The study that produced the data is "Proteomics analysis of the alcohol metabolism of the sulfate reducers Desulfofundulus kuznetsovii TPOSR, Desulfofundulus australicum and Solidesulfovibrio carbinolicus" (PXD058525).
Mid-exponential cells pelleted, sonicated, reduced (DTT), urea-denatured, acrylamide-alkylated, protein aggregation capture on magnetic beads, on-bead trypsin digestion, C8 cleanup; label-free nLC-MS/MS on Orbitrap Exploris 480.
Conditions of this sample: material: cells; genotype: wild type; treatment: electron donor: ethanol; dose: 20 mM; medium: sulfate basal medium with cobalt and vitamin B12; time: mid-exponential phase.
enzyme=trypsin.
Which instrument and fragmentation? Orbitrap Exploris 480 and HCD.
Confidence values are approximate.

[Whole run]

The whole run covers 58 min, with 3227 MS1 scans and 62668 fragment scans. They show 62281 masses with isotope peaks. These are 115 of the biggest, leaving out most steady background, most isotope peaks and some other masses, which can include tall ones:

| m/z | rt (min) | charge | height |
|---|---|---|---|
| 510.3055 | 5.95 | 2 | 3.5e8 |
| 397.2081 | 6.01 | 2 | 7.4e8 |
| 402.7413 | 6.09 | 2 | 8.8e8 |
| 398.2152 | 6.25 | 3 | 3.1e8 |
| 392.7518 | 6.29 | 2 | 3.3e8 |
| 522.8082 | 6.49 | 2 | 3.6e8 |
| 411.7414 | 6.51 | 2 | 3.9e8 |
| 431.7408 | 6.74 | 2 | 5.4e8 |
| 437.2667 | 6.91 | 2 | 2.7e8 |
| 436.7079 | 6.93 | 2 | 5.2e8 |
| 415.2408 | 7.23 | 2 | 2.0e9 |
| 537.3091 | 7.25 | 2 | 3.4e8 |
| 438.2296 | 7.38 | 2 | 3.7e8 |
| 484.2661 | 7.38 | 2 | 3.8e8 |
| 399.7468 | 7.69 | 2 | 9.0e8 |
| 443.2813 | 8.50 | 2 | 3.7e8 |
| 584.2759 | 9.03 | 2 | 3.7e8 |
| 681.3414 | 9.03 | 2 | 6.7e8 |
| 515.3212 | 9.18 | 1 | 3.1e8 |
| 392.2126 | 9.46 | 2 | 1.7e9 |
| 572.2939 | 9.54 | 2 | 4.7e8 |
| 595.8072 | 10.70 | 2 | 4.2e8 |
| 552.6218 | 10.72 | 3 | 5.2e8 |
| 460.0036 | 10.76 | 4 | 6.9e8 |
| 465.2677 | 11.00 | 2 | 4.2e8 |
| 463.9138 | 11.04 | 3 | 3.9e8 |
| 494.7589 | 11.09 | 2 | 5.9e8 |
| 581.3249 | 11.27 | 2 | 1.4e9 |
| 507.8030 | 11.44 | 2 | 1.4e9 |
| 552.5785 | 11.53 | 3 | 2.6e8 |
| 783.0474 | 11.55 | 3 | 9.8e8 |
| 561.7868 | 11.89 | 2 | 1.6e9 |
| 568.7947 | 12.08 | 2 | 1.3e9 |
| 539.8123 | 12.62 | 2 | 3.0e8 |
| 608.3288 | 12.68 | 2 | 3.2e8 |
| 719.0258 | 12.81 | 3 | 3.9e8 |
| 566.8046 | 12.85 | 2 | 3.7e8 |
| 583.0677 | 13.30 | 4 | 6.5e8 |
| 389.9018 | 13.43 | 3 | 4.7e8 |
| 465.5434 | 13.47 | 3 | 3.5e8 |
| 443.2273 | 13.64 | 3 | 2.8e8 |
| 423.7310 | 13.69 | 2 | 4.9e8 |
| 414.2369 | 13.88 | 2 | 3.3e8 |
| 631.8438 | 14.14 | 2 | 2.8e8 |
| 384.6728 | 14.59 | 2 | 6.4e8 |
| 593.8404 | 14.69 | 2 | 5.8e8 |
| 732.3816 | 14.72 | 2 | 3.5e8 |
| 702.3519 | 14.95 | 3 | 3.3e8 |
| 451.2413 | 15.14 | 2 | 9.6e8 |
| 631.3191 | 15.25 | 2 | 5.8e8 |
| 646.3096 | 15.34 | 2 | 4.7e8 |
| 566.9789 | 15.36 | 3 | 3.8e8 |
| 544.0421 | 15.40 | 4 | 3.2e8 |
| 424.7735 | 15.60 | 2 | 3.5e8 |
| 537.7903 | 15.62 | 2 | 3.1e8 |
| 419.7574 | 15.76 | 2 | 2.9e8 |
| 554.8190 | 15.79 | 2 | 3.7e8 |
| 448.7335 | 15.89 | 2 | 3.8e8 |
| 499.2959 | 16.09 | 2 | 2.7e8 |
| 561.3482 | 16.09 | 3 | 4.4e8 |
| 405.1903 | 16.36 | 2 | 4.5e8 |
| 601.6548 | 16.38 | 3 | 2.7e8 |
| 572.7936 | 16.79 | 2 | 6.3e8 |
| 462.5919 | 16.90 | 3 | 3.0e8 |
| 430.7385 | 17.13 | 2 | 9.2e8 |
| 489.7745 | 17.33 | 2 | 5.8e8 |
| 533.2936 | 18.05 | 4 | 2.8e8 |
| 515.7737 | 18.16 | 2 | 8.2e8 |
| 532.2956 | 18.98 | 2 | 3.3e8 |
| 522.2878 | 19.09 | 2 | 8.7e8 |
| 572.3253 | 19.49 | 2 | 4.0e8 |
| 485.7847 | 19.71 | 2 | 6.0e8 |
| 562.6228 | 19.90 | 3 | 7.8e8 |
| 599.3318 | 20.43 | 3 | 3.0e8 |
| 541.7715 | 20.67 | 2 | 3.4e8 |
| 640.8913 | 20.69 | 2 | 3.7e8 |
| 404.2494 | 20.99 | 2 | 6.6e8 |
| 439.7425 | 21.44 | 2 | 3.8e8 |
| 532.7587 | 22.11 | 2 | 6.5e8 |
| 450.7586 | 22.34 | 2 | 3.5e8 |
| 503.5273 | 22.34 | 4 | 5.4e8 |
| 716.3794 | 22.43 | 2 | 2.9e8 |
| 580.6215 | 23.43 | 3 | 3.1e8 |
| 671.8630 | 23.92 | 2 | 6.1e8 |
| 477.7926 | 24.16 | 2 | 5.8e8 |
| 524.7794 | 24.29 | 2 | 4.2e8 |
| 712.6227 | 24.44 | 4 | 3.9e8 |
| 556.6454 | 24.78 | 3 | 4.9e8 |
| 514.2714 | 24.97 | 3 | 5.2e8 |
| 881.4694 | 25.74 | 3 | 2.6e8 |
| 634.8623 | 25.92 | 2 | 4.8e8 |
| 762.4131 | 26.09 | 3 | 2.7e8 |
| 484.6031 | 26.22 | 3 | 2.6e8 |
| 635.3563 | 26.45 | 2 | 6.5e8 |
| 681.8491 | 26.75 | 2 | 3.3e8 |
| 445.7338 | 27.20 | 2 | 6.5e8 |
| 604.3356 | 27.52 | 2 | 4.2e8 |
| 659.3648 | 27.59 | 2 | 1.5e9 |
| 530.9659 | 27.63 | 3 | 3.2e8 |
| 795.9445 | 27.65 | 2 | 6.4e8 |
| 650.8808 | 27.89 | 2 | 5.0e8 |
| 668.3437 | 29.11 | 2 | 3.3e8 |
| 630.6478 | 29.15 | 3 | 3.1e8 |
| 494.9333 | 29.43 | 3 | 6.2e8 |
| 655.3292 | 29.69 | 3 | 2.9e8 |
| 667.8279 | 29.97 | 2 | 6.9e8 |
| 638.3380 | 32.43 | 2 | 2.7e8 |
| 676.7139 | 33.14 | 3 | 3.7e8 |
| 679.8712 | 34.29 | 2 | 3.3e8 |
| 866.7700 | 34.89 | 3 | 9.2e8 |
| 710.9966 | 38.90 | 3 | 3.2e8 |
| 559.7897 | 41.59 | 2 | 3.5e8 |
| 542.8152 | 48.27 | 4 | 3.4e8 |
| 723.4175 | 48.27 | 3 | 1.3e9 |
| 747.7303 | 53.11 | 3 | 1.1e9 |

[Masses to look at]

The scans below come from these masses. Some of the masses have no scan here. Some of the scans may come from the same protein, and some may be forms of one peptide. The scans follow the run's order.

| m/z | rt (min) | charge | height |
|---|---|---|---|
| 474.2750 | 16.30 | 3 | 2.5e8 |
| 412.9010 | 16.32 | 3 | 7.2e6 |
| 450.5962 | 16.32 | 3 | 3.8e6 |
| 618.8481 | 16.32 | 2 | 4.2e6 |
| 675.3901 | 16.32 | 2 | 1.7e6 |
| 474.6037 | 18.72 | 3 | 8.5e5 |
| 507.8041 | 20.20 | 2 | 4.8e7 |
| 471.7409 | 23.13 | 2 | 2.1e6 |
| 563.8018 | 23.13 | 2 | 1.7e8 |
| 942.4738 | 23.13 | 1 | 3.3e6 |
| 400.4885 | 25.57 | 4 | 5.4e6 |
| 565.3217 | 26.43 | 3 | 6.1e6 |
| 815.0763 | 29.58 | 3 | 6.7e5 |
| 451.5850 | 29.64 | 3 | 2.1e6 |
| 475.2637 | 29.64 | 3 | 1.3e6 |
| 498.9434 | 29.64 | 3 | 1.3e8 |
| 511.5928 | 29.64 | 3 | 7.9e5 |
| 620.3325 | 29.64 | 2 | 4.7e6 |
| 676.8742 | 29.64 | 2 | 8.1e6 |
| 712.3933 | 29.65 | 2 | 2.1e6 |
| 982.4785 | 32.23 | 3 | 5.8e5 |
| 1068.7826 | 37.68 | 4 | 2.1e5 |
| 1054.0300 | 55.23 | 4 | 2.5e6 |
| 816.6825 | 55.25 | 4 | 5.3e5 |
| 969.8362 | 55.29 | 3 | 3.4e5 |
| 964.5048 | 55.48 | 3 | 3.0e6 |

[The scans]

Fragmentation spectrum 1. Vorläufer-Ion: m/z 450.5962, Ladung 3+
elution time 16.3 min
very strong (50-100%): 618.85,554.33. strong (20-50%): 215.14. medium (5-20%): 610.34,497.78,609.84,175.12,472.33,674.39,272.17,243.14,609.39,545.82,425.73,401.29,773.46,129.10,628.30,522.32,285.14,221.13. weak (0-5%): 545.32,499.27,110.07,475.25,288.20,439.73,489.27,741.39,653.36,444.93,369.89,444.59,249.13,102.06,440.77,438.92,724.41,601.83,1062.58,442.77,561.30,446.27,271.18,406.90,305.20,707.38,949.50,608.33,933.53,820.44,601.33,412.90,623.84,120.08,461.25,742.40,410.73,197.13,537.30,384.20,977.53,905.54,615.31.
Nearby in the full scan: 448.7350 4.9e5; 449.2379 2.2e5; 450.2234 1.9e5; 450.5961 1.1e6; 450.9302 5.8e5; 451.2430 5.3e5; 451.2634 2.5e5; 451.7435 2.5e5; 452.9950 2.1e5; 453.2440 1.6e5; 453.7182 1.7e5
Top hit: LELNRDHALIR
How sure: confident
Protein: Chaperone protein HtpG (htpG, A0A4P6HHB8, Solidesulfovibrio carbinolicus)
Fragment annotation: 175.12 = y1, 288.20 = y2, 401.29 = y3, 472.33 = y4, 609.39 = y5, 305.20 = y5++, 440.77 = y7++, 497.78 = y8++, 554.33 = y9++, 369.89 = y9+++, 618.85 = y10++, 412.90 = y10+++, 243.14 = b2, 741.39 = b6, 439.73 = b7++, 949.50 = b8, 475.25 = b8++, 1062.58 = b9, 271.18 = y2-NH3, 977.53 = y8-NH3, 489.27 = y8-NH3++, 545.32 = y9-H2O++, 545.82 = y9-NH3++, 609.84 = y10-H2O++, 610.34 = y10-NH3++, 215.14 = a2, 444.59 = prec-H2O+++, 499.27 = int(LNRD), 102.06 = imm(E), 110.07 = imm(H), 444.93 = prec-H2O+++ iso1

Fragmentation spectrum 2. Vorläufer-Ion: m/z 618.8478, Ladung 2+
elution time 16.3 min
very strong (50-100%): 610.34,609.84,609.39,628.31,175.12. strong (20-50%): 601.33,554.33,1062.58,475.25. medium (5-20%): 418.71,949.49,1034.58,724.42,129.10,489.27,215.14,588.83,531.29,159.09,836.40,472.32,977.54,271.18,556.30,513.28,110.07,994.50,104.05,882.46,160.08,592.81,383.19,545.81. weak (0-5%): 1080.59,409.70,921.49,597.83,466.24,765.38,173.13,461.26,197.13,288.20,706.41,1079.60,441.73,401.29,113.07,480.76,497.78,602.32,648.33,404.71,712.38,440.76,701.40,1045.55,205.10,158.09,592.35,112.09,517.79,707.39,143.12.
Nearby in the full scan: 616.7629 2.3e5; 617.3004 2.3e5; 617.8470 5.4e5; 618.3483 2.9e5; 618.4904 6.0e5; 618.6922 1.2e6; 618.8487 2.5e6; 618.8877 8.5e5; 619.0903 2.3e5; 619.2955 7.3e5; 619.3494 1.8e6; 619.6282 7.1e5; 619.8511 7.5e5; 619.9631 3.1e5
Against scan 1, this peptide measures about 113.09 Da lighter. The two peak together, so the shorter may have broken off the longer in the ion source. Recurring here: scan 1's y1, y2, y3, y4, y5, y7++, y8++ and y9++. Moved by the same mass, divided by the ion's charge: scan 1's b6 to 628.31 (b5 here), b7++ to 383.19 (b6++ here), b8 to 836.40 (b7 here), b8++ to 418.71 (b7++ here), b9 to 949.49 (b8 here).
Top hit: ELNRDHALIR
How sure: confident
Protein: Chaperone protein HtpG (htpG, A0A4P6HHB8, Solidesulfovibrio carbinolicus)
Fragment annotation: 175.12 = y1, 288.20 = y2, 401.29 = y3, 472.32 = y4, 609.39 = y5, 724.42 = y6, 440.76 = y7++, 497.78 = y8++, 554.33 = y9++, 513.28 = b4, 628.31 = b5, 383.19 = b6++, 836.40 = b7, 418.71 = b7++, 949.49 = b8, 475.25 = b8++, 1062.58 = b9, 158.09 = y1-NH3, 271.18 = y2-NH3, 706.41 = y6-H2O, 707.39 = y6-NH3, 977.54 = y8-NH3, 489.27 = y8-NH3++, 545.81 = y9-NH3++, 409.70 = b7-H2O++, 466.24 = b8-H2O++, 1045.55 = b9-NH3, 215.14 = a2, 921.49 = a8, 1034.58 = a9, 609.84 = prec-H2O++, 610.34 = prec-NH3++, 110.07 = imm(H), 112.09 = imm(R-NH3)

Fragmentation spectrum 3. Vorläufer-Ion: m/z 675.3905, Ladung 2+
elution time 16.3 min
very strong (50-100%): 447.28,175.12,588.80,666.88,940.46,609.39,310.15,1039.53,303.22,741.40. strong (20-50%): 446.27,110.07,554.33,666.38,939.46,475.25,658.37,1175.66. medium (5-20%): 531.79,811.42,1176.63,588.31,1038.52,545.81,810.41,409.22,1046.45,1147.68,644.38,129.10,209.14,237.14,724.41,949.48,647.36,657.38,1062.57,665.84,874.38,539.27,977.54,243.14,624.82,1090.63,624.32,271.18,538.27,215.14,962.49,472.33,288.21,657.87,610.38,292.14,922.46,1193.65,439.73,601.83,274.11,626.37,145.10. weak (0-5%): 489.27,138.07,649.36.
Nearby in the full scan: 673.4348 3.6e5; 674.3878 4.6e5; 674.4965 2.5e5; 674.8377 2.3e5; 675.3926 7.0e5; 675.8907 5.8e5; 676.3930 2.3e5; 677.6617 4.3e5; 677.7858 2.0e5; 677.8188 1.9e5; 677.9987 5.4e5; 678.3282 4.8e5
Same neutral mass as scan 1, at another charge and at about the same time. Shared peaks include that scan's b8, b8++, b9, y1, y2, y4, y5 and y9++.
Top hit: LELNRDHALIR
How sure: confident
Protein: Chaperone protein HtpG (htpG, A0A4P6HHB8, Solidesulfovibrio carbinolicus)
Fragment annotation: 175.12 = y1, 288.21 = y2, 472.33 = y4, 609.39 = y5, 724.41 = y6, 554.33 = y9++, 243.14 = b2, 626.37 = b5, 741.40 = b6, 439.73 = b7++, 949.48 = b8, 475.25 = b8++, 1062.57 = b9, 531.79 = b9++, 1175.66 = b10, 271.18 = y2-NH3, 977.54 = y8-NH3, 489.27 = y8-NH3++, 1090.63 = y9-NH3, 545.81 = y9-NH3++, 215.14 = a2, 666.38 = prec-H2O++, 666.88 = prec-NH3++, 110.07 = imm(H)

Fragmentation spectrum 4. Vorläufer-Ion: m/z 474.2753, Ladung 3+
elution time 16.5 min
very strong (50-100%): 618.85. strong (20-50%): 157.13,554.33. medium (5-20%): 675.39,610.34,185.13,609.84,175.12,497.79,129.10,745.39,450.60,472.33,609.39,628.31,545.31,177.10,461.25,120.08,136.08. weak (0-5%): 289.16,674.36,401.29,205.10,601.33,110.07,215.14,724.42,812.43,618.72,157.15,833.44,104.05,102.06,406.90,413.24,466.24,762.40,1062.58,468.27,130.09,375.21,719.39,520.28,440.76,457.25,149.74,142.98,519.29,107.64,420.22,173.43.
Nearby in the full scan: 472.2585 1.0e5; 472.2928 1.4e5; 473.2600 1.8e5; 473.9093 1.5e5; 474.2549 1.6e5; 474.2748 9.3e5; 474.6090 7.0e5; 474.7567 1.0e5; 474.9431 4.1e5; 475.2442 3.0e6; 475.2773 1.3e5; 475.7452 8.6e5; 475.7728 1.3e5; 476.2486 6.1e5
Compared with scan 1, the neutral mass is about 71.04 Da heavier. The two peak together, so the shorter may have broken off the longer in the ion source. The peaks in common include that scan's y1, y3, y4, y5, y7++, y8++, y9++ and y10++. Moved by the same mass: that scan's b6 to 812.43 (b7 here).
Top hit: ALELNRDHALIR
How sure: confident
Protein: Chaperone protein HtpG (htpG, A0A4P6HHB8, Solidesulfovibrio carbinolicus)
Fragment annotation: 175.12 = y1, 401.29 = y3, 472.33 = y4, 609.39 = y5, 724.42 = y6, 440.76 = y7++, 497.79 = y8++, 554.33 = y9++, 618.85 = y10++, 675.39 = y11++, 450.60 = y11+++, 185.13 = b2, 812.43 = b7, 545.31 = y9-H2O++, 609.84 = y10-H2O++, 610.34 = y10-NH3++, 466.24 = b8-H2O++, 157.13 = a2, 468.27 = prec-H2O+++, 102.06 = imm(E), 110.07 = imm(H)

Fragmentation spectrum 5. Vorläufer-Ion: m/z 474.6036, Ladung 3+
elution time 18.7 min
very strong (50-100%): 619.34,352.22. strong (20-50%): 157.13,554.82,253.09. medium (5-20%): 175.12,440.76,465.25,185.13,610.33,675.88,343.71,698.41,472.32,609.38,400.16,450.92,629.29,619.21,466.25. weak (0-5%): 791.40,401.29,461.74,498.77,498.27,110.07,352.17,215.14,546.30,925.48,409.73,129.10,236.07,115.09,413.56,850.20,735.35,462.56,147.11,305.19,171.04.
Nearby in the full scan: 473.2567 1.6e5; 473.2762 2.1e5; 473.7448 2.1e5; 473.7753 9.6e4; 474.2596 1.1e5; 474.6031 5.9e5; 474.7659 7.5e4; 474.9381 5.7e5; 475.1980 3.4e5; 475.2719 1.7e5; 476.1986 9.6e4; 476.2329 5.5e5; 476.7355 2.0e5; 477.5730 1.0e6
Relative to scan 4, the neutral mass is about 0.98 Da heavier. The peaks in common include that scan's b2, y1, y3, y4, y5 and y7++. Moved by the same mass, divided by the ion's charge: scan 4's y8++ to 498.27, y9++ to 554.82, y10++ to 619.34, y11++ to 675.88, y11+++ to 450.92.
Top hit: ALELN[Deamidated]RDHALIR
How sure: confident
Protein: Chaperone protein HtpG (htpG, A0A4P6HHB8, Solidesulfovibrio carbinolicus)
Fragment annotation: 175.12 = y1, 401.29 = y3, 472.32 = y4, 609.38 = y5, 305.19 = y5++, 440.76 = y7++, 498.27 = y8++, 554.82 = y9++, 619.34 = y10++, 675.88 = y11++, 450.92 = y11+++, 185.13 = b2, 546.30 = y9-NH3++, 610.33 = y10-H2O++, 157.13 = a2, 253.09 = int(DH), 110.07 = imm(H), 498.77 = y8++ iso1

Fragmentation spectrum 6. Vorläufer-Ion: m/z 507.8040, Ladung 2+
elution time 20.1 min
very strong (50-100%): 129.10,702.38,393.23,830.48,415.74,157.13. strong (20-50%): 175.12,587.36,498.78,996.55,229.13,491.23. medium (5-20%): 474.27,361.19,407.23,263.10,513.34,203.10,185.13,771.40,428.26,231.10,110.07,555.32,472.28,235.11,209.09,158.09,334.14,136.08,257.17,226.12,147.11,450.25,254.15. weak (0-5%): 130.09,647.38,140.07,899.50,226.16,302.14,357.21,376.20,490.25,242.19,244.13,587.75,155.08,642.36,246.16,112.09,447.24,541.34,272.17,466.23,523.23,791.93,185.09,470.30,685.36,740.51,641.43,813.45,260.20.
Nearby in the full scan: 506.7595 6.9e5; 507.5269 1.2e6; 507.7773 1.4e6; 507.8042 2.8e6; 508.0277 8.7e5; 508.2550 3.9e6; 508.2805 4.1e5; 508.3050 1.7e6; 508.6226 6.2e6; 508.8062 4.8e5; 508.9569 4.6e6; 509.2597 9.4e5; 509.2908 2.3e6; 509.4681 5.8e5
Top hit: AIKDLLGER
How sure: confident
Protein: Chaperone protein HtpG (htpG, A0A4P6HHB8, Solidesulfovibrio carbinolicus)
Fragment annotation: 175.12 = y1, 361.19 = y3, 474.27 = y4, 587.36 = y5, 702.38 = y6, 830.48 = y7, 415.74 = y7++, 472.28 = y8++, 185.13 = b2, 428.26 = b4, 541.34 = b5, 158.09 = y1-NH3, 685.36 = y6-NH3, 813.45 = y7-NH3, 407.23 = y7-NH3++, 157.13 = a2, 513.34 = a5, 242.19 = int(IK), 244.13 = int(KD), 357.21 = int(IKD), 470.30 = int(IKDL), 112.09 = imm(R-NH3)
Likely interfering peptide: TEALLPKEEQIPR, 3+, precursor 508.62. Ions: 231.10 = b2, 272.17 = y2, 302.14 = b3, 642.36 = y5, 771.40 = y6, 899.50 = y7, 996.55 = y8

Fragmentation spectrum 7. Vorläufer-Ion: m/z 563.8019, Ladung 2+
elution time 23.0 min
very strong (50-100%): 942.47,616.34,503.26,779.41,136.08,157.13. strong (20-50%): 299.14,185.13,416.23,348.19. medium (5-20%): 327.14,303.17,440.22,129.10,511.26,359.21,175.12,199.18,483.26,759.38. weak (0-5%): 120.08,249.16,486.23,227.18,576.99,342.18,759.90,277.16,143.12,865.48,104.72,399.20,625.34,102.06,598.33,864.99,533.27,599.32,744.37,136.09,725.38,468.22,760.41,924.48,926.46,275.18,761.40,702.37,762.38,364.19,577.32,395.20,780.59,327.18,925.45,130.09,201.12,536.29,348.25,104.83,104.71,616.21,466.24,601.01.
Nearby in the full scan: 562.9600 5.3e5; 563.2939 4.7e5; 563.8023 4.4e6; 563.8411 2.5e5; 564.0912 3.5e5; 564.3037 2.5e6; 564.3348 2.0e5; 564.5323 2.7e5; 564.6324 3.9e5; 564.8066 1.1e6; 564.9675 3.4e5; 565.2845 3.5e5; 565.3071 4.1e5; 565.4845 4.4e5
Top hit: AIYYLSGPSR
How sure: confident
Protein: Chaperone protein HtpG (htpG, A0A4P6HHB8, Solidesulfovibrio carbinolicus)
Fragment annotation: 175.12 = y1, 359.21 = y3, 416.23 = y4, 503.26 = y5, 616.34 = y6, 779.41 = y7, 942.47 = y8, 185.13 = b2, 348.19 = b3, 511.26 = b4, 342.18 = y3-NH3, 399.20 = y4-NH3, 486.23 = y5-NH3, 598.33 = y6-H2O, 599.32 = y6-NH3, 761.40 = y7-H2O, 762.38 = y7-NH3, 925.45 = y8-NH3, 157.13 = a2, 483.26 = a4, 201.12 = int(LS), 249.16 = int(IY-CO), 277.16 = int(IY), 299.14 = int(YY-CO), 327.14 = int(YY), 440.22 = int(IYY), 136.08 = imm(Y)

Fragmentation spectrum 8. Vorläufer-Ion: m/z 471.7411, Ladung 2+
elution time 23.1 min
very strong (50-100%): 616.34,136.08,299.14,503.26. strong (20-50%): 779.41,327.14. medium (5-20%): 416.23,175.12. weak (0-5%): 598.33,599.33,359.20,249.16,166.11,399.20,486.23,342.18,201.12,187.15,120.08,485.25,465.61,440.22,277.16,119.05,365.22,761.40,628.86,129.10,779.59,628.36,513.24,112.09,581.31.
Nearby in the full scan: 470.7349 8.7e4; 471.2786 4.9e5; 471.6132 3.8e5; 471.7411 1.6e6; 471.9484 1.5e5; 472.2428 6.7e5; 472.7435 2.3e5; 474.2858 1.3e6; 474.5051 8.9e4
Relative to scan 7, the neutral mass is about 184.12 Da lighter. The two peak together, so the shorter may have broken off the longer in the ion source. Shared peaks include that scan's y1, y3, y4, y5, y6 and y7. Moved by the same mass: scan 7's b4 to 327.14 (b2 here).
Top hit: YYLSGPSR
How sure: confident
Protein: Chaperone protein HtpG (htpG, A0A4P6HHB8, Solidesulfovibrio carbinolicus)
Fragment annotation: 175.12 = y1, 359.20 = y3, 416.23 = y4, 503.26 = y5, 616.34 = y6, 779.41 = y7, 327.14 = b2, 440.22 = b3, 342.18 = y3-NH3, 399.20 = y4-NH3, 485.25 = y5-H2O, 486.23 = y5-NH3, 598.33 = y6-H2O, 761.40 = y7-H2O, 299.14 = a2, 201.12 = int(LS), 249.16 = int(YL-CO), 277.16 = int(YL), 112.09 = imm(R-NH3), 136.08 = imm(Y)

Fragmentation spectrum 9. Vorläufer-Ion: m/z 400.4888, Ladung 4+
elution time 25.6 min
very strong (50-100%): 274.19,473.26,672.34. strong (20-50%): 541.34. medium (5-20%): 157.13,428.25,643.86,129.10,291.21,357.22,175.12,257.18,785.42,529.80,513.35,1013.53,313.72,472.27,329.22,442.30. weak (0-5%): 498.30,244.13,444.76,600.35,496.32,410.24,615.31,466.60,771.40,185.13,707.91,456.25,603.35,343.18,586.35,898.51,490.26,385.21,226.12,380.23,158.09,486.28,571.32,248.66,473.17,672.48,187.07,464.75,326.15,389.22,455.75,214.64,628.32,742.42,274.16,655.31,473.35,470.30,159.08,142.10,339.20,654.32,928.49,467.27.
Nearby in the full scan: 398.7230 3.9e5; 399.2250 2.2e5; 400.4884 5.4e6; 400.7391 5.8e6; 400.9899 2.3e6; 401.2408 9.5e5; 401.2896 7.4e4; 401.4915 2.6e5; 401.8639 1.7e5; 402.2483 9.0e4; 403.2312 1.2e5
Relative to scan 6, the neutral mass is about 584.33 Da heavier. Recurring here: scan 6's b2, b4, b5 and y1. Moved by the same mass, divided by the ion's charge: scan 6's y7++ to 707.91 (y12++ here).
Top hit: AIKDLLGERITDVR
How sure: confident
Protein: Chaperone protein HtpG (htpG, A0A4P6HHB8, Solidesulfovibrio carbinolicus)
Fragment annotation: 175.12 = y1, 274.19 = y2, 389.22 = y3, 490.26 = y4, 603.35 = y5, 380.23 = y6++, 444.76 = y7++, 473.26 = y8++, 529.80 = y9++, 586.35 = y10++, 643.86 = y11++, 707.91 = y12++, 472.27 = y12+++, 185.13 = b2, 428.25 = b4, 541.34 = b5, 158.09 = y1-NH3, 742.42 = y6-NH3, 928.49 = y8-NH3, 464.75 = y8-NH3++, 410.24 = b4-H2O, 157.13 = a2, 513.35 = a5, 159.08 = int(GE-CO), 187.07 = int(GE), 244.13 = int(KD), 343.18 = int(GER), 357.22 = int(IKD), 470.30 = int(IKDL)

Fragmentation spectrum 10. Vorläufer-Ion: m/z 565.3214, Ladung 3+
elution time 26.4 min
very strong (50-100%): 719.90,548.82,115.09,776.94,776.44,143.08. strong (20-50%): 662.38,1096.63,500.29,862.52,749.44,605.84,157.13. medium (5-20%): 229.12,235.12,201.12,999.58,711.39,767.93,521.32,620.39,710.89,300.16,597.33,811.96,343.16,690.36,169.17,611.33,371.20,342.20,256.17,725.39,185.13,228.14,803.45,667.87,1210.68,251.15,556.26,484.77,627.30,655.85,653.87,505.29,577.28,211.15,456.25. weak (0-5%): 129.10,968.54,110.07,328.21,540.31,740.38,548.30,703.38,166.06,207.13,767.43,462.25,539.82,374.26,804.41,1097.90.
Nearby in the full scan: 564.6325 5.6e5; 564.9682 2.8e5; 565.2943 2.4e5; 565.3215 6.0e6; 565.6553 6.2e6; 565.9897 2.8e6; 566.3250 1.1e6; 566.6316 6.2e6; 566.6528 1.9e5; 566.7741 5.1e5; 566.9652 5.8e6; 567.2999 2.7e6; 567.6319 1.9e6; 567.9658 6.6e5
Top hit: AALDLNPHLEVFRAK
How sure: confident
Protein: Chaperone protein HtpG (htpG, A0A4P6HHB8, Solidesulfovibrio carbinolicus)
Fragment annotation: 374.26 = y3, 521.32 = y4, 620.39 = y5, 749.44 = y6, 862.52 = y7, 999.58 = y8, 500.29 = y8++, 1096.63 = y9, 548.82 = y9++, 1210.68 = y10, 605.84 = y10++, 662.38 = y11++, 719.90 = y12++, 776.44 = y13++, 811.96 = y14++, 143.08 = b2, 256.17 = b3, 371.20 = b4, 129.10 = y1-H2O, 201.12 = y2-NH3, 539.82 = y9-H2O++, 540.31 = y9-NH3++, 597.33 = y10-NH3++, 653.87 = y11-NH3++, 710.89 = y12-H2O++, 767.43 = y13-H2O++, 767.93 = y13-NH3++, 803.45 = y14-NH3++, 115.09 = a2, 157.13 = int(AL-CO), 185.13 = int(AL), 207.13 = int(PH-CO), 228.14 = int(LN), 229.12 = int(LD), 235.12 = int(PH), 251.15 = int(HL), 300.16 = int(ALD), 342.20 = int(LDL), 343.16 = int(DLN), 456.25 = int(LDLN), 462.25 = int(LNPH), 110.07 = imm(H), 711.39 = y12-H2O++ iso1, 776.94 = y13++ iso1

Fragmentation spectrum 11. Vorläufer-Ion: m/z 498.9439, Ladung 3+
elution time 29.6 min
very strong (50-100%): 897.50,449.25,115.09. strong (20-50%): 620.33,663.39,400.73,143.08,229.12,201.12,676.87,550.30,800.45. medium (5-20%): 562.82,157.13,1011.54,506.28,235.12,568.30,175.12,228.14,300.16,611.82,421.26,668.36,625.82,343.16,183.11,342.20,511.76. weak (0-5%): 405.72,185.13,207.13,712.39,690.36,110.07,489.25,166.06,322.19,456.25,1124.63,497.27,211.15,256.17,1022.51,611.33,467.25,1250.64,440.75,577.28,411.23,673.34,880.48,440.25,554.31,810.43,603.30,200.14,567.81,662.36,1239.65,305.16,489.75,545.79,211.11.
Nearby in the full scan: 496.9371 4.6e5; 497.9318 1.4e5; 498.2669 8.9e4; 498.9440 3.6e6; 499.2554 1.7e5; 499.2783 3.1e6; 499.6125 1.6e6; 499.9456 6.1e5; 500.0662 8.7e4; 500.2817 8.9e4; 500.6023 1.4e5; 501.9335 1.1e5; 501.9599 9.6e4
Relative to scan 10, the neutral mass is about 199.13 Da lighter. The peaks in common include scan 10's b2 and b3. Shifted by that mass: scan 10's y3 to 175.12 (y1 here), y4 to 322.19 (y2 here), y5 to 421.26 (y3 here), y6 to 550.30 (y4 here), y7 to 663.39 (y5 here).
Top hit: AALDLNPHLEVFR
How sure: confident
Protein: Chaperone protein HtpG (htpG, A0A4P6HHB8, Solidesulfovibrio carbinolicus)
Fragment annotation: 175.12 = y1, 322.19 = y2, 421.26 = y3, 550.30 = y4, 663.39 = y5, 800.45 = y6, 400.73 = y6++, 897.50 = y7, 449.25 = y7++, 1011.54 = y8, 506.28 = y8++, 1124.63 = y9, 562.82 = y9++, 1239.65 = y10, 620.33 = y10++, 676.87 = y11++, 712.39 = y12++, 143.08 = b2, 256.17 = b3, 305.16 = y2-NH3, 880.48 = y7-NH3, 440.25 = y7-H2O++, 497.27 = y8-H2O++, 554.31 = y9-NH3++, 611.33 = y10-H2O++, 611.82 = y10-NH3++, 668.36 = y11-NH3++, 115.09 = a2, 157.13 = int(AL-CO), 185.13 = int(AL), 200.14 = int(LN-CO), 201.12 = int(LD-CO), 207.13 = int(PH-CO), 228.14 = int(LN), 229.12 = int(LD), 235.12 = int(PH), 300.16 = int(ALD), 342.20 = int(LDL), 343.16 = int(DLN), 456.25 = int(LDLN), 110.07 = imm(H), 440.75 = y7-H2O++ iso1

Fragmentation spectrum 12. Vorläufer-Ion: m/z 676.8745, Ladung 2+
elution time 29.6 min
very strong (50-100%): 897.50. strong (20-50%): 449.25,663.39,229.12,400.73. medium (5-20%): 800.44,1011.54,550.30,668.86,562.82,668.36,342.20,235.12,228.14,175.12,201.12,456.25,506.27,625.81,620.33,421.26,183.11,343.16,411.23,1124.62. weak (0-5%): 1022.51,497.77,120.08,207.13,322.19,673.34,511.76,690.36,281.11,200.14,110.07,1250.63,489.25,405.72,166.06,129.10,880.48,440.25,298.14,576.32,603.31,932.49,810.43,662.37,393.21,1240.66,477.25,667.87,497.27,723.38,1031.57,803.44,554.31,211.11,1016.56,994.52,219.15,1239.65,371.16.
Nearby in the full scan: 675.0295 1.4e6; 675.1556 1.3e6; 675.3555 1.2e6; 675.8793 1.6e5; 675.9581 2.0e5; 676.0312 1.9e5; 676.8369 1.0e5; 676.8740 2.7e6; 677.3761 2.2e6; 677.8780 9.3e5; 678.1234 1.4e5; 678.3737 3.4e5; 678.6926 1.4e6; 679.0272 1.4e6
Against scan 11, the neutral mass is about 142.08 Da lighter. The two peak together, so the shorter may have broken off the longer in the ion source. Shared peaks include that scan's y7, y7++, y8, y8++, y9, y9++, y10 and y10++.
Top hit: LDLNPHLEVFR
How sure: confident
Protein: Chaperone protein HtpG (htpG, A0A4P6HHB8, Solidesulfovibrio carbinolicus)
Fragment annotation: 175.12 = y1, 322.19 = y2, 421.26 = y3, 550.30 = y4, 663.39 = y5, 800.44 = y6, 400.73 = y6++, 897.50 = y7, 449.25 = y7++, 1011.54 = y8, 506.27 = y8++, 1124.62 = y9, 562.82 = y9++, 1239.65 = y10, 620.33 = y10++, 229.12 = b2, 342.20 = b3, 456.25 = b4, 690.36 = b6, 803.44 = b7, 932.49 = b8, 880.48 = y7-NH3, 994.52 = y8-NH3, 497.27 = y8-H2O++, 497.77 = y8-NH3++, 554.31 = y9-NH3++, 211.11 = b2-H2O, 201.12 = a2, 662.37 = a6, 667.87 = prec-H2O++, 668.36 = prec-NH3++, 200.14 = int(LN-CO), 207.13 = int(PH-CO), 228.14 = int(LN), 235.12 = int(PH), 343.16 = int(DLN), 477.25 = int(PHLE), 576.32 = int(PHLEV), 723.38 = int(PHLEVF), 110.07 = imm(H), 120.08 = imm(F), 668.86 = prec-NH3++ iso1, 1240.66 = y10 iso1

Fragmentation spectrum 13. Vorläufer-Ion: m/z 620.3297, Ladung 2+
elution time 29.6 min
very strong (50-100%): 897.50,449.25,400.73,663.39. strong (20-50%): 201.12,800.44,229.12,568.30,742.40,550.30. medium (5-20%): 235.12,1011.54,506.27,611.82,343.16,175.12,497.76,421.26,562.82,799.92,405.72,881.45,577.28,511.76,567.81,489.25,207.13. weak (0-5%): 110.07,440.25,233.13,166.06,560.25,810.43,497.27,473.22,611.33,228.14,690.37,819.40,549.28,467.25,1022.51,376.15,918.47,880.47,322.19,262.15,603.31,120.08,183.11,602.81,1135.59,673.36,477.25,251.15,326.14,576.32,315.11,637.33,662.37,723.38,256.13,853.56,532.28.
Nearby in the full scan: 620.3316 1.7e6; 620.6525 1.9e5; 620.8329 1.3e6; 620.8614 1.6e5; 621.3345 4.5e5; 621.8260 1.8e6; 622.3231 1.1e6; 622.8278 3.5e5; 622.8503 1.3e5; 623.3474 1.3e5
Against scan 12, the neutral mass is about 113.09 Da lighter. The two peak together, so the shorter may have broken off the longer in the ion source. The peaks in common include that scan's y5, y6, y6++, y7, y7++, y8, y8++ and y9++. Shifted by that mass: scan 12's b3 to 229.12 (b2 here), b4 to 343.16 (b3 here), b6 to 577.28 (b5 here), b7 to 690.37 (b6 here), b8 to 819.40 (b7 here).
Top hit: DLNPHLEVFR
How sure: confident
Protein: Chaperone protein HtpG (htpG, A0A4P6HHB8, Solidesulfovibrio carbinolicus)
Fragment annotation: 175.12 = y1, 322.19 = y2, 421.26 = y3, 550.30 = y4, 663.39 = y5, 800.44 = y6, 400.73 = y6++, 897.50 = y7, 449.25 = y7++, 1011.54 = y8, 506.27 = y8++, 562.82 = y9++, 229.12 = b2, 343.16 = b3, 577.28 = b5, 690.37 = b6, 819.40 = b7, 918.47 = b8, 880.47 = y7-NH3, 440.25 = y7-H2O++, 497.27 = y8-H2O++, 497.76 = y8-NH3++, 326.14 = b3-NH3, 560.25 = b5-NH3, 201.12 = a2, 549.28 = a5, 662.37 = a6, 611.33 = prec-H2O++, 611.82 = prec-NH3++, 207.13 = int(PH-CO), 228.14 = int(LN), 235.12 = int(PH), 251.15 = int(HL), 477.25 = int(PHLE), 576.32 = int(PHLEV), 723.38 = int(PHLEVF), 110.07 = imm(H), 120.08 = imm(F)

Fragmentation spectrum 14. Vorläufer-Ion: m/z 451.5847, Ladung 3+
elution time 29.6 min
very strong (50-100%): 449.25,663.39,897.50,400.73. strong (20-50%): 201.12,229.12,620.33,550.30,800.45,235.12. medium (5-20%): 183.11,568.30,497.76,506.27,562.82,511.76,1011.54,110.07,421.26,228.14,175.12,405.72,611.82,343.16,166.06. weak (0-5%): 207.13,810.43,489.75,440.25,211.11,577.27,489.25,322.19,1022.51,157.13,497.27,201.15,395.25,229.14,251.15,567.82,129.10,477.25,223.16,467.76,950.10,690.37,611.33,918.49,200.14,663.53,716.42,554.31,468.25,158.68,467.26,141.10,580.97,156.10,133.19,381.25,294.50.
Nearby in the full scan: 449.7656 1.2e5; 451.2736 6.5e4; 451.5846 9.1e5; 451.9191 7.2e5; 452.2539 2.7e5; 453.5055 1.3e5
Same neutral mass as scan 12, at another charge and at about the same time. Shared peaks include that scan's y6, y6++, y7, y7++, y8, y8++, y9++ and y10++.
Top hit: LDLNPHLEVFR
How sure: confident
Protein: Chaperone protein HtpG (htpG, A0A4P6HHB8, Solidesulfovibrio carbinolicus)
Fragment annotation: 175.12 = y1, 322.19 = y2, 421.26 = y3, 550.30 = y4, 663.39 = y5, 800.45 = y6, 400.73 = y6++, 897.50 = y7, 449.25 = y7++, 1011.54 = y8, 506.27 = y8++, 562.82 = y9++, 620.33 = y10++, 229.12 = b2, 440.25 = y7-H2O++, 497.27 = y8-H2O++, 497.76 = y8-NH3++, 554.31 = y9-NH3++, 611.33 = y10-H2O++, 611.82 = y10-NH3++, 211.11 = b2-H2O, 201.12 = a2, 200.14 = int(LN-CO), 207.13 = int(PH-CO), 228.14 = int(LN), 235.12 = int(PH), 251.15 = int(HL), 343.16 = int(DLN), 477.25 = int(PHLE), 110.07 = imm(H)

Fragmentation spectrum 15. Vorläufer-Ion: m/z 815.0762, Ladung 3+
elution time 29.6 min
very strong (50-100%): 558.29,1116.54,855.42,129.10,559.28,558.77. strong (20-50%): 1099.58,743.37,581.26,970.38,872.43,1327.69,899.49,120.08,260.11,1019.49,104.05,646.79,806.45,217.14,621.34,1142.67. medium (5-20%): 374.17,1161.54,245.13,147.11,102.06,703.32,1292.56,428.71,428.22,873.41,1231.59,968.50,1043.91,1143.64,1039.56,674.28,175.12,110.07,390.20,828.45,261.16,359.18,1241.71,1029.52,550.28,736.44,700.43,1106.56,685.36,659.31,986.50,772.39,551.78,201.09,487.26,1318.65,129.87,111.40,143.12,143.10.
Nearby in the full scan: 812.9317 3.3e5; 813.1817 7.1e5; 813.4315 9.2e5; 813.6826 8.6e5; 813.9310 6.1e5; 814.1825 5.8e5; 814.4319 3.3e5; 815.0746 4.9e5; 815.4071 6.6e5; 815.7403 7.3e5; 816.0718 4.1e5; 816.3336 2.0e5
Top hit: LKSAELADAAELDPFEGQPAENK
How sure: probable
Protein: Chaperone protein HtpG (htpG, A0A4P6HHB8, Solidesulfovibrio carbinolicus)
Fragment annotation: 147.11 = y1, 261.16 = y2, 390.20 = y3, 558.29 = y5, 743.37 = y7, 872.43 = y8, 1019.49 = y9, 1116.54 = y10, 558.77 = y10++, 1231.59 = y11, 828.45 = b8, 899.49 = b9, 1099.58 = b11, 550.28 = b11++, 1327.69 = b13, 129.10 = y1-H2O, 374.17 = int(PFE), 102.06 = imm(E), 120.08 = imm(F), 559.28 = y10++ iso1

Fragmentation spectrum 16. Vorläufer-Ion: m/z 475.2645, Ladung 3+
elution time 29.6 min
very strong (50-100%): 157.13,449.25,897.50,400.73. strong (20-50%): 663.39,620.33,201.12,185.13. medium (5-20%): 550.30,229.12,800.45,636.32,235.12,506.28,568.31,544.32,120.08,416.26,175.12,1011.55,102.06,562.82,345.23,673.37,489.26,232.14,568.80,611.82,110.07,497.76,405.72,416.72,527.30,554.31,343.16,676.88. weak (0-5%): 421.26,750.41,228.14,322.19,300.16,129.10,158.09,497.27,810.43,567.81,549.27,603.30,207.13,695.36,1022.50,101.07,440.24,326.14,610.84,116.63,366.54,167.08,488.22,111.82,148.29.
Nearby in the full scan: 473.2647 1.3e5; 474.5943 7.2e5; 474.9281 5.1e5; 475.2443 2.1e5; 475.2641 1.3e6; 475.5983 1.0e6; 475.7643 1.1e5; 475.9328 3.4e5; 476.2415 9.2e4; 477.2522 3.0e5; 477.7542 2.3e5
Compared with scan 12, this peptide measures about 71.04 Da heavier. Recurring here: scan 12's y6, y6++, y7, y7++, y8, y8++, y9++ and y10++. Moved by the same mass: scan 12's b2 to 300.16 (b3 here).
Top hit: ALDLNPHLEVFR
How sure: confident
Protein: Chaperone protein HtpG (htpG, A0A4P6HHB8, Solidesulfovibrio carbinolicus)
Fragment annotation: 175.12 = y1, 322.19 = y2, 421.26 = y3, 550.30 = y4, 663.39 = y5, 800.45 = y6, 400.73 = y6++, 897.50 = y7, 449.25 = y7++, 1011.55 = y8, 506.28 = y8++, 562.82 = y9++, 620.33 = y10++, 676.88 = y11++, 185.13 = b2, 300.16 = b3, 158.09 = y1-NH3, 440.24 = y7-H2O++, 497.27 = y8-H2O++, 497.76 = y8-NH3++, 554.31 = y9-NH3++, 611.82 = y10-NH3++, 157.13 = a2, 201.12 = int(LD-CO), 228.14 = int(LN), 229.12 = int(LD), 235.12 = int(PH), 343.16 = int(DLN), 102.06 = imm(E), 110.07 = imm(H), 120.08 = imm(F)

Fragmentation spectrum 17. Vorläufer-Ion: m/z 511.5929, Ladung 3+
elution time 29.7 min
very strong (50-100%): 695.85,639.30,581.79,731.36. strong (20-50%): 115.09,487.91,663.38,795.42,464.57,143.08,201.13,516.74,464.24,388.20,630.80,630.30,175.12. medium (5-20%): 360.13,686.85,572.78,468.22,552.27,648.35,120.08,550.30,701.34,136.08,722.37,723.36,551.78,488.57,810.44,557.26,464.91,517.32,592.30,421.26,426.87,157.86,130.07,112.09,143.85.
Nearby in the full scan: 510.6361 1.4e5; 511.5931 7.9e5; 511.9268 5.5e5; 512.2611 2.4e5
Relative to scan 11, the neutral mass is about 37.95 Da heavier. The peaks in common include that scan's b2, y1 and y3. Moved by the same mass, divided by the ion's charge: that scan's y5 to 701.34, y7++ to 468.22, y9++ to 581.79, y10++ to 639.30, y11++ to 695.85.
Top hit: AALDLNPHLEVFR and a calcium ion in place of two protons (+37.947 Da), position not fixed by the fragments
How sure: probable
Protein: Chaperone protein HtpG (htpG, A0A4P6HHB8, Solidesulfovibrio carbinolicus)
Fragment annotation: 175.12 = y1, 421.26 = y3, 701.34 = y5, 468.22 = y7++, 581.79 = y9++, 639.30 = y10++, 695.85 = y11++, 464.24 = y11+++, 731.36 = y12++, 143.08 = b2, 516.74 = y8-NH3++, 572.78 = y9-H2O++, 630.30 = y10-H2O++, 630.80 = y10-NH3++, 686.85 = y11-H2O++, 722.37 = y12-H2O++, 115.09 = a2, 112.09 = imm(R-NH3), 120.08 = imm(F), 464.57 = y11+++ iso1

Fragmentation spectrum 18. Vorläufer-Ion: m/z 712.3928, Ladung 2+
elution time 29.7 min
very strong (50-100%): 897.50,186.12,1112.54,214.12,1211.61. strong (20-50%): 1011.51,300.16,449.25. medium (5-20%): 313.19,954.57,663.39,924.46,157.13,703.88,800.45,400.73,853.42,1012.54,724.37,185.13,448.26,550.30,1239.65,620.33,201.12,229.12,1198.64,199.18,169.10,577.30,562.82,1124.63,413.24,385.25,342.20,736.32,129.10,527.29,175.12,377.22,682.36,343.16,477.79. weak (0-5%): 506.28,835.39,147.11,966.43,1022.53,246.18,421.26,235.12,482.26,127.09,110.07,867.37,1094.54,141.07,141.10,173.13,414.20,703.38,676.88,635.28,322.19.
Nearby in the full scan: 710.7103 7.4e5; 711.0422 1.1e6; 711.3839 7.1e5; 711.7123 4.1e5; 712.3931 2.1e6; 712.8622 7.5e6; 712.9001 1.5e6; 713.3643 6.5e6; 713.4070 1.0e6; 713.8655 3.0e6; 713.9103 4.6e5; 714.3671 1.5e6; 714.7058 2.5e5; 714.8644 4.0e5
Same neutral mass as scan 16, at another charge and at about the same time. Shared peaks include that scan's y6, y6++, y7, y7++, y8++, y9++, y10++ and y11++.
Top hit: ALDLNPHLEVFR
How sure: confident
Protein: Chaperone protein HtpG (htpG, A0A4P6HHB8, Solidesulfovibrio carbinolicus)
Fragment annotation: 175.12 = y1, 322.19 = y2, 421.26 = y3, 550.30 = y4, 663.39 = y5, 800.45 = y6, 400.73 = y6++, 897.50 = y7, 449.25 = y7++, 506.28 = y8++, 1124.63 = y9, 562.82 = y9++, 1239.65 = y10, 620.33 = y10++, 676.88 = y11++, 185.13 = b2, 300.16 = b3, 413.24 = b4, 527.29 = b5, 157.13 = a2, 385.25 = a4, 703.38 = prec-H2O++, 703.88 = prec-NH3++, 342.20 = int(LDL), 343.16 = int(DLN), 110.07 = imm(H)

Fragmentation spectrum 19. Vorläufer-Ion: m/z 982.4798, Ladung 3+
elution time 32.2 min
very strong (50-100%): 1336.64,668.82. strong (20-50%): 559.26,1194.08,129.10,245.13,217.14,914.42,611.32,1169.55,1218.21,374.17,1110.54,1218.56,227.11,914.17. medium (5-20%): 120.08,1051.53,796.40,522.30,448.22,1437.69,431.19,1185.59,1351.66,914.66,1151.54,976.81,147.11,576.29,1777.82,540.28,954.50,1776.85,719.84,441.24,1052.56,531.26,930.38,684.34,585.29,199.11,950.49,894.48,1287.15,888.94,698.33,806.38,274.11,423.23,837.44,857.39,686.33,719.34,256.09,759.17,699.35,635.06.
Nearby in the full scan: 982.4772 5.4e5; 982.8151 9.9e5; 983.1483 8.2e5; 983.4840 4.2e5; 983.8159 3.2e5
Top hit: PFEGQPAENKAPELTPEESGSLDDFLK
How sure: probable
Protein: Chaperone protein HtpG (htpG, A0A4P6HHB8, Solidesulfovibrio carbinolicus)
Fragment annotation: 147.11 = y1, 522.30 = y4, 837.44 = y7, 894.48 = y8, 1110.54 = y10, 1336.64 = y12, 668.82 = y12++, 1437.69 = y13, 719.34 = y13++, 1776.85 = y16, 888.94 = y16++, 1194.08 = y22++, 245.13 = b2, 374.17 = b3, 431.19 = b4, 559.26 = b5, 1169.55 = b11, 585.29 = b11++, 698.33 = b13++, 129.10 = y1-H2O, 1185.59 = y22-NH3++, 1151.54 = b11-H2O, 576.29 = b11-H2O++, 796.40 = b15-H2O++, 217.14 = a2, 531.26 = a5, 976.81 = prec-NH3+++, 199.11 = int(TP), 227.11 = int(PE), 256.09 = int(ESG-H2O), 274.11 = int(ESG), 441.24 = int(PELT), 540.28 = int(PAENK), 611.32 = int(PAENKA), 120.08 = imm(F), 719.84 = y13++ iso1

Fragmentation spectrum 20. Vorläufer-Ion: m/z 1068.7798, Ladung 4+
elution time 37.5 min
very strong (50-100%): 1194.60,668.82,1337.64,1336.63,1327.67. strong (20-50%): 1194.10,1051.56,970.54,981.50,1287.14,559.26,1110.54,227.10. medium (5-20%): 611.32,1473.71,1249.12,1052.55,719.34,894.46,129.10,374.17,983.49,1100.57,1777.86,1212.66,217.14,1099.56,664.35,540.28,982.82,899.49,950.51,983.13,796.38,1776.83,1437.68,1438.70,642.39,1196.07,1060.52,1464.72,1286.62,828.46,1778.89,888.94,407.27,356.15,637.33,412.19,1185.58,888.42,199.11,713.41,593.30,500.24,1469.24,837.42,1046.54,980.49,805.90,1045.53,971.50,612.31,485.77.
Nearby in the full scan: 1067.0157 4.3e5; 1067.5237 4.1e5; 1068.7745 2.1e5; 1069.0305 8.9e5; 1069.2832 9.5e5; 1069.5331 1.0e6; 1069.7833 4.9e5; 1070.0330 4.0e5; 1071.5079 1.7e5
Against scan 19, this peptide measures about 1326.67 Da heavier. The peaks in common include that scan's y10, y12, y12++, y13, y13++, y16, y16++ and y22++.
Top hit: LKSAELADAAELDPFEGQPAENKAPELTPEESGSLDDFLK
How sure: confident
Protein: Chaperone protein HtpG (htpG, A0A4P6HHB8, Solidesulfovibrio carbinolicus)
Fragment annotation: 407.27 = y3, 637.33 = y5, 837.42 = y7, 894.46 = y8, 981.50 = y9, 1110.54 = y10, 1336.63 = y12, 668.82 = y12++, 1437.68 = y13, 719.34 = y13++, 1776.83 = y16, 888.94 = y16++, 1045.53 = y19++, 1194.10 = y22++, 796.38 = y22+++, 1286.62 = y24++, 642.39 = b6, 713.41 = b7, 828.46 = b8, 899.49 = b9, 970.54 = b10, 485.77 = b10++, 1099.56 = b11, 1212.66 = b12, 1327.67 = b13, 664.35 = b13++, 129.10 = y1-H2O, 1185.58 = y22-NH3++, 1249.12 = y23-H2O++, 1464.72 = y27-NH3++, 983.49 = b19-NH3++, 199.11 = int(TP), 227.10 = int(PE), 356.15 = int(PEE), 374.17 = int(PFE), 412.19 = int(EGQP), 540.28 = int(PAENK), 559.26 = int(PFEGQ), 611.32 = int(PAENKA), 1100.57 = b11 iso1, 1194.60 = y22++ iso1, 1337.64 = y12 iso1

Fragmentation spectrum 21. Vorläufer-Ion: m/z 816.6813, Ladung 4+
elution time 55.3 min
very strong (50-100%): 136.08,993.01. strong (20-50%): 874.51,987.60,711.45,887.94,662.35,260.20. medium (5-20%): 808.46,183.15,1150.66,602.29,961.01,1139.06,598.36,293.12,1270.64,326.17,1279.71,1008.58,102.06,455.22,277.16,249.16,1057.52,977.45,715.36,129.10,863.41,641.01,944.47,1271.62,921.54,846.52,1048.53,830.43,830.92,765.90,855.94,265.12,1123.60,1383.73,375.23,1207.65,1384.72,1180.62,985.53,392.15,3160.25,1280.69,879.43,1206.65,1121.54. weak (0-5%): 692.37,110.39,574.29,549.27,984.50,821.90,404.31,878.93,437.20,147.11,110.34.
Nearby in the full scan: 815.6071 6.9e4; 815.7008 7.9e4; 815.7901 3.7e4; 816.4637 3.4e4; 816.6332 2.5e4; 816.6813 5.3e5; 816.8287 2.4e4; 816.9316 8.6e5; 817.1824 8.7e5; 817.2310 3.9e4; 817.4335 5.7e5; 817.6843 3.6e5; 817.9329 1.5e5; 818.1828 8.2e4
Top hit: AKGLEVLYLYEPIDEFIM[Oxidation]DSIGTFKDLK
How sure: confident
Protein: Chaperone protein HtpG (htpG, A0A4P6HHB8, Solidesulfovibrio carbinolicus)
Fragment annotation: 147.11 = y1, 260.20 = y2, 375.23 = y3, 808.46 = y7, 921.54 = y8, 1008.58 = y9, 1123.60 = y10, 1270.64 = y11, 1383.73 = y12, 692.37 = y12++, 765.90 = y13++, 830.43 = y14++, 887.94 = y15++, 944.47 = y16++, 993.01 = y17++, 662.35 = y17+++, 1057.52 = y18++, 1139.06 = y19++, 598.36 = b6, 711.45 = b7, 874.51 = b8, 987.60 = b9, 1150.66 = b10, 1279.71 = b11, 129.10 = y1-H2O, 821.90 = y14-NH3++, 855.94 = y15-CH4SO++, 878.93 = y15-H2O++, 879.43 = y15-NH3++, 961.01 = y17-CH4SO++, 984.50 = y17-NH3++, 1048.53 = y18-H2O++, 249.16 = int(LY-CO), 265.12 = int(YE-CO), 277.16 = int(LY), 293.12 = int(YE), 326.17 = int(PID), 392.15 = int(DEF), 455.22 = int(EPID), 602.29 = int(PIDEF), 102.06 = imm(E), 136.08 = imm(Y)

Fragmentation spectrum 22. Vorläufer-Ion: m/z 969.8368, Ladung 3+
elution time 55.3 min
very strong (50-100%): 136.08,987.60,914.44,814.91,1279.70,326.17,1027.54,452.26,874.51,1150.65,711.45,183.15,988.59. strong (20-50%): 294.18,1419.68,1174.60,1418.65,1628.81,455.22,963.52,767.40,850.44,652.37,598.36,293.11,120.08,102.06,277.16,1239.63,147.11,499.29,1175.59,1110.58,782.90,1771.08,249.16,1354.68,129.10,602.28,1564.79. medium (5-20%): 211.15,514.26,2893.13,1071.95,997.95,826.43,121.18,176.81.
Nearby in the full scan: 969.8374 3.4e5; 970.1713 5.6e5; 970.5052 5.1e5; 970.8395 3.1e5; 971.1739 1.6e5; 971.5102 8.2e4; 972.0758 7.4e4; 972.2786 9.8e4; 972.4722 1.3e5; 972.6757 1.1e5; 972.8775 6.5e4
Against scan 21, the neutral mass is about 356.21 Da lighter. The peaks in common include that scan's b6, b7, b8, b9, b10, b11 and y1. Shifted by that mass, divided by the ion's charge: that scan's y7 to 452.26 (y4 here), y9 to 652.37 (y6 here), y10 to 767.40 (y7 here), y11 to 914.44 (y8 here), y12++ to 514.26 (y9++ here).
Top hit: AKGLEVLYLYEPIDEFIM[Oxidation]DSIGTFK
How sure: confident
Protein: Chaperone protein HtpG (htpG, A0A4P6HHB8, Solidesulfovibrio carbinolicus)
Fragment annotation: 147.11 = y1, 294.18 = y2, 452.26 = y4, 652.37 = y6, 767.40 = y7, 914.44 = y8, 514.26 = y9++, 1174.60 = y10, 1418.65 = y12, 1628.81 = y14, 814.91 = y14++, 1354.68 = y23++, 499.29 = b5, 598.36 = b6, 711.45 = b7, 874.51 = b8, 987.60 = b9, 1150.65 = b10, 1279.70 = b11, 129.10 = y1-H2O, 277.16 = y2-NH3, 850.44 = y8-CH4SO, 963.52 = y9-CH4SO, 1239.63 = y11-CH4SO, 782.90 = y14-CH4SO++, 120.08 = b3-H2O++, 183.15 = int(PI-CO), 211.15 = int(PI), 293.11 = int(YE), 326.17 = int(PID), 455.22 = int(EPID), 602.28 = int(PIDEF), 102.06 = imm(E), 136.08 = imm(Y)

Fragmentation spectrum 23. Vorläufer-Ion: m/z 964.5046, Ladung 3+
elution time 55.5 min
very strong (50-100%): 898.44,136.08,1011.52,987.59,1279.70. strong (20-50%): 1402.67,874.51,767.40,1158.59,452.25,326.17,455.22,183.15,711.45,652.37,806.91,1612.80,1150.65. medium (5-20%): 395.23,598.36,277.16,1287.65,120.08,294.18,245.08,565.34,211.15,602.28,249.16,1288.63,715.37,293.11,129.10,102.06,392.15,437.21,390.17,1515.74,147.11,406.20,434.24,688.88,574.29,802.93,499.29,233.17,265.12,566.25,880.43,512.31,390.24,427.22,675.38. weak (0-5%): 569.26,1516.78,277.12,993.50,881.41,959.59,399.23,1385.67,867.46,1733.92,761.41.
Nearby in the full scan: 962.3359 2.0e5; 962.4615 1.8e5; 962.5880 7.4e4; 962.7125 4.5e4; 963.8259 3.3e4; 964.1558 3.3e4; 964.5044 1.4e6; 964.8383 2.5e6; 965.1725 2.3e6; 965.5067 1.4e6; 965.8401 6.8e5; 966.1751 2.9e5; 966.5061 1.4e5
Compared with scan 22, this peptide measures about 16.00 Da lighter. Shared peaks include that scan's b9, b10, b11, y1, y2, y4, y6 and y7. Moved by the same mass, divided by the ion's charge: that scan's y8 to 898.44, y10 to 1158.59, y12 to 1402.67, y14 to 1612.80, y14++ to 806.91.
Top hit: AKGLEVLYLYEPIDEFIMDSIGTFK
How sure: confident
Protein: Chaperone protein HtpG (htpG, A0A4P6HHB8, Solidesulfovibrio carbinolicus)
Fragment annotation: 147.11 = y1, 294.18 = y2, 395.23 = y3, 452.25 = y4, 565.34 = y5, 652.37 = y6, 767.40 = y7, 898.44 = y8, 1011.52 = y9, 1158.59 = y10, 1287.65 = y11, 1402.67 = y12, 1515.74 = y13, 1612.80 = y14, 806.91 = y14++, 499.29 = b5, 598.36 = b6, 711.45 = b7, 874.51 = b8, 987.59 = b9, 1150.65 = b10, 1279.70 = b11, 688.88 = b12++, 1733.92 = b15, 867.46 = b15++, 129.10 = y1-H2O, 277.16 = y2-NH3, 434.24 = y4-H2O, 880.43 = y8-H2O, 881.41 = y8-NH3, 959.59 = a9, 183.15 = int(PI-CO), 211.15 = int(PI), 245.08 = int(DE), 265.12 = int(YE-CO), 277.12 = int(EF), 293.11 = int(YE), 326.17 = int(PID), 390.17 = int(YEP), 390.24 = int(LYL), 392.15 = int(DEF), 399.23 = int(GLEV), 406.20 = int(LYE), 455.22 = int(EPID), 569.26 = int(YLYE), 602.28 = int(PIDEF), 715.37 = int(PIDEFI), 102.06 = imm(E), 120.08 = imm(F), 136.08 = imm(Y)

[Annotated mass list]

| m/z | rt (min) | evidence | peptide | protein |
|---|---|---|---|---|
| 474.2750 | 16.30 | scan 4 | ALELNRDHALIR | htpG |
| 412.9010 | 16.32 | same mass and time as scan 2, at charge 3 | ELNRDHALIR | htpG |
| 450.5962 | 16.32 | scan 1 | LELNRDHALIR | htpG |
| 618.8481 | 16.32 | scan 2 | ELNRDHALIR | htpG |
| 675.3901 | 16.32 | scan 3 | LELNRDHALIR | htpG |
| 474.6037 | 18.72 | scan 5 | ALELN[Deamidated]RDHALIR | htpG |
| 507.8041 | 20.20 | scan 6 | AIKDLLGER | htpG |
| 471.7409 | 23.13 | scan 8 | YYLSGPSR | htpG |
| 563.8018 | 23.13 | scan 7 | AIYYLSGPSR | htpG |
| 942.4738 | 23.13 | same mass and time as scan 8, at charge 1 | YYLSGPSR | htpG |
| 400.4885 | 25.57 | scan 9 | AIKDLLGERITDVR | htpG |
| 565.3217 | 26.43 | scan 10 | AALDLNPHLEVFRAK | htpG |
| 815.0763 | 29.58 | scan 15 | LKSAELADAAELDPFEGQPAENK | htpG |
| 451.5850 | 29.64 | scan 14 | LDLNPHLEVFR | htpG |
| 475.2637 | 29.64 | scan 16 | ALDLNPHLEVFR | htpG |
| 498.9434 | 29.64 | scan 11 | AALDLNPHLEVFR | htpG |
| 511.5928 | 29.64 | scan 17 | AALDLNPHLEVFR with a calcium ion in place of two protons (+37.947 Da) (unlocalised) | htpG |
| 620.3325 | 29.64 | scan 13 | DLNPHLEVFR | htpG |
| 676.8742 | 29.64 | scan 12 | LDLNPHLEVFR | htpG |
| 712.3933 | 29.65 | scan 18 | ALDLNPHLEVFR | htpG |
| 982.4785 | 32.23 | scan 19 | PFEGQPAENKAPELTPEESGSLDDFLK | htpG |
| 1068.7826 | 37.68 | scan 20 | LKSAELADAAELDPFEGQPAENKAPELTPEESGSLDDFLK | htpG |
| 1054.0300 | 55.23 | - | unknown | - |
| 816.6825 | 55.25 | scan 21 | AKGLEVLYLYEPIDEFIM[Oxidation]DSIGTFKDLK | htpG |
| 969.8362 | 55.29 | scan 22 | AKGLEVLYLYEPIDEFIM[Oxidation]DSIGTFK | htpG |
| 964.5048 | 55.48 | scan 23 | AKGLEVLYLYEPIDEFIMDSIGTFK | htpG |

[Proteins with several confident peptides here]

- Scans 1, 2, 3, 4, 5, 6, 7, 8, 9, 10, 11, 12, 13, 14, 15, 16, 17, 18, 19, 20, 21, 22 and 23: 17 peptides of Chaperone protein HtpG (htpG, A0A4P6HHB8, Solidesulfovibrio carbinolicus). These scans cover residues 428-532 and 572-583 of its 639 residues.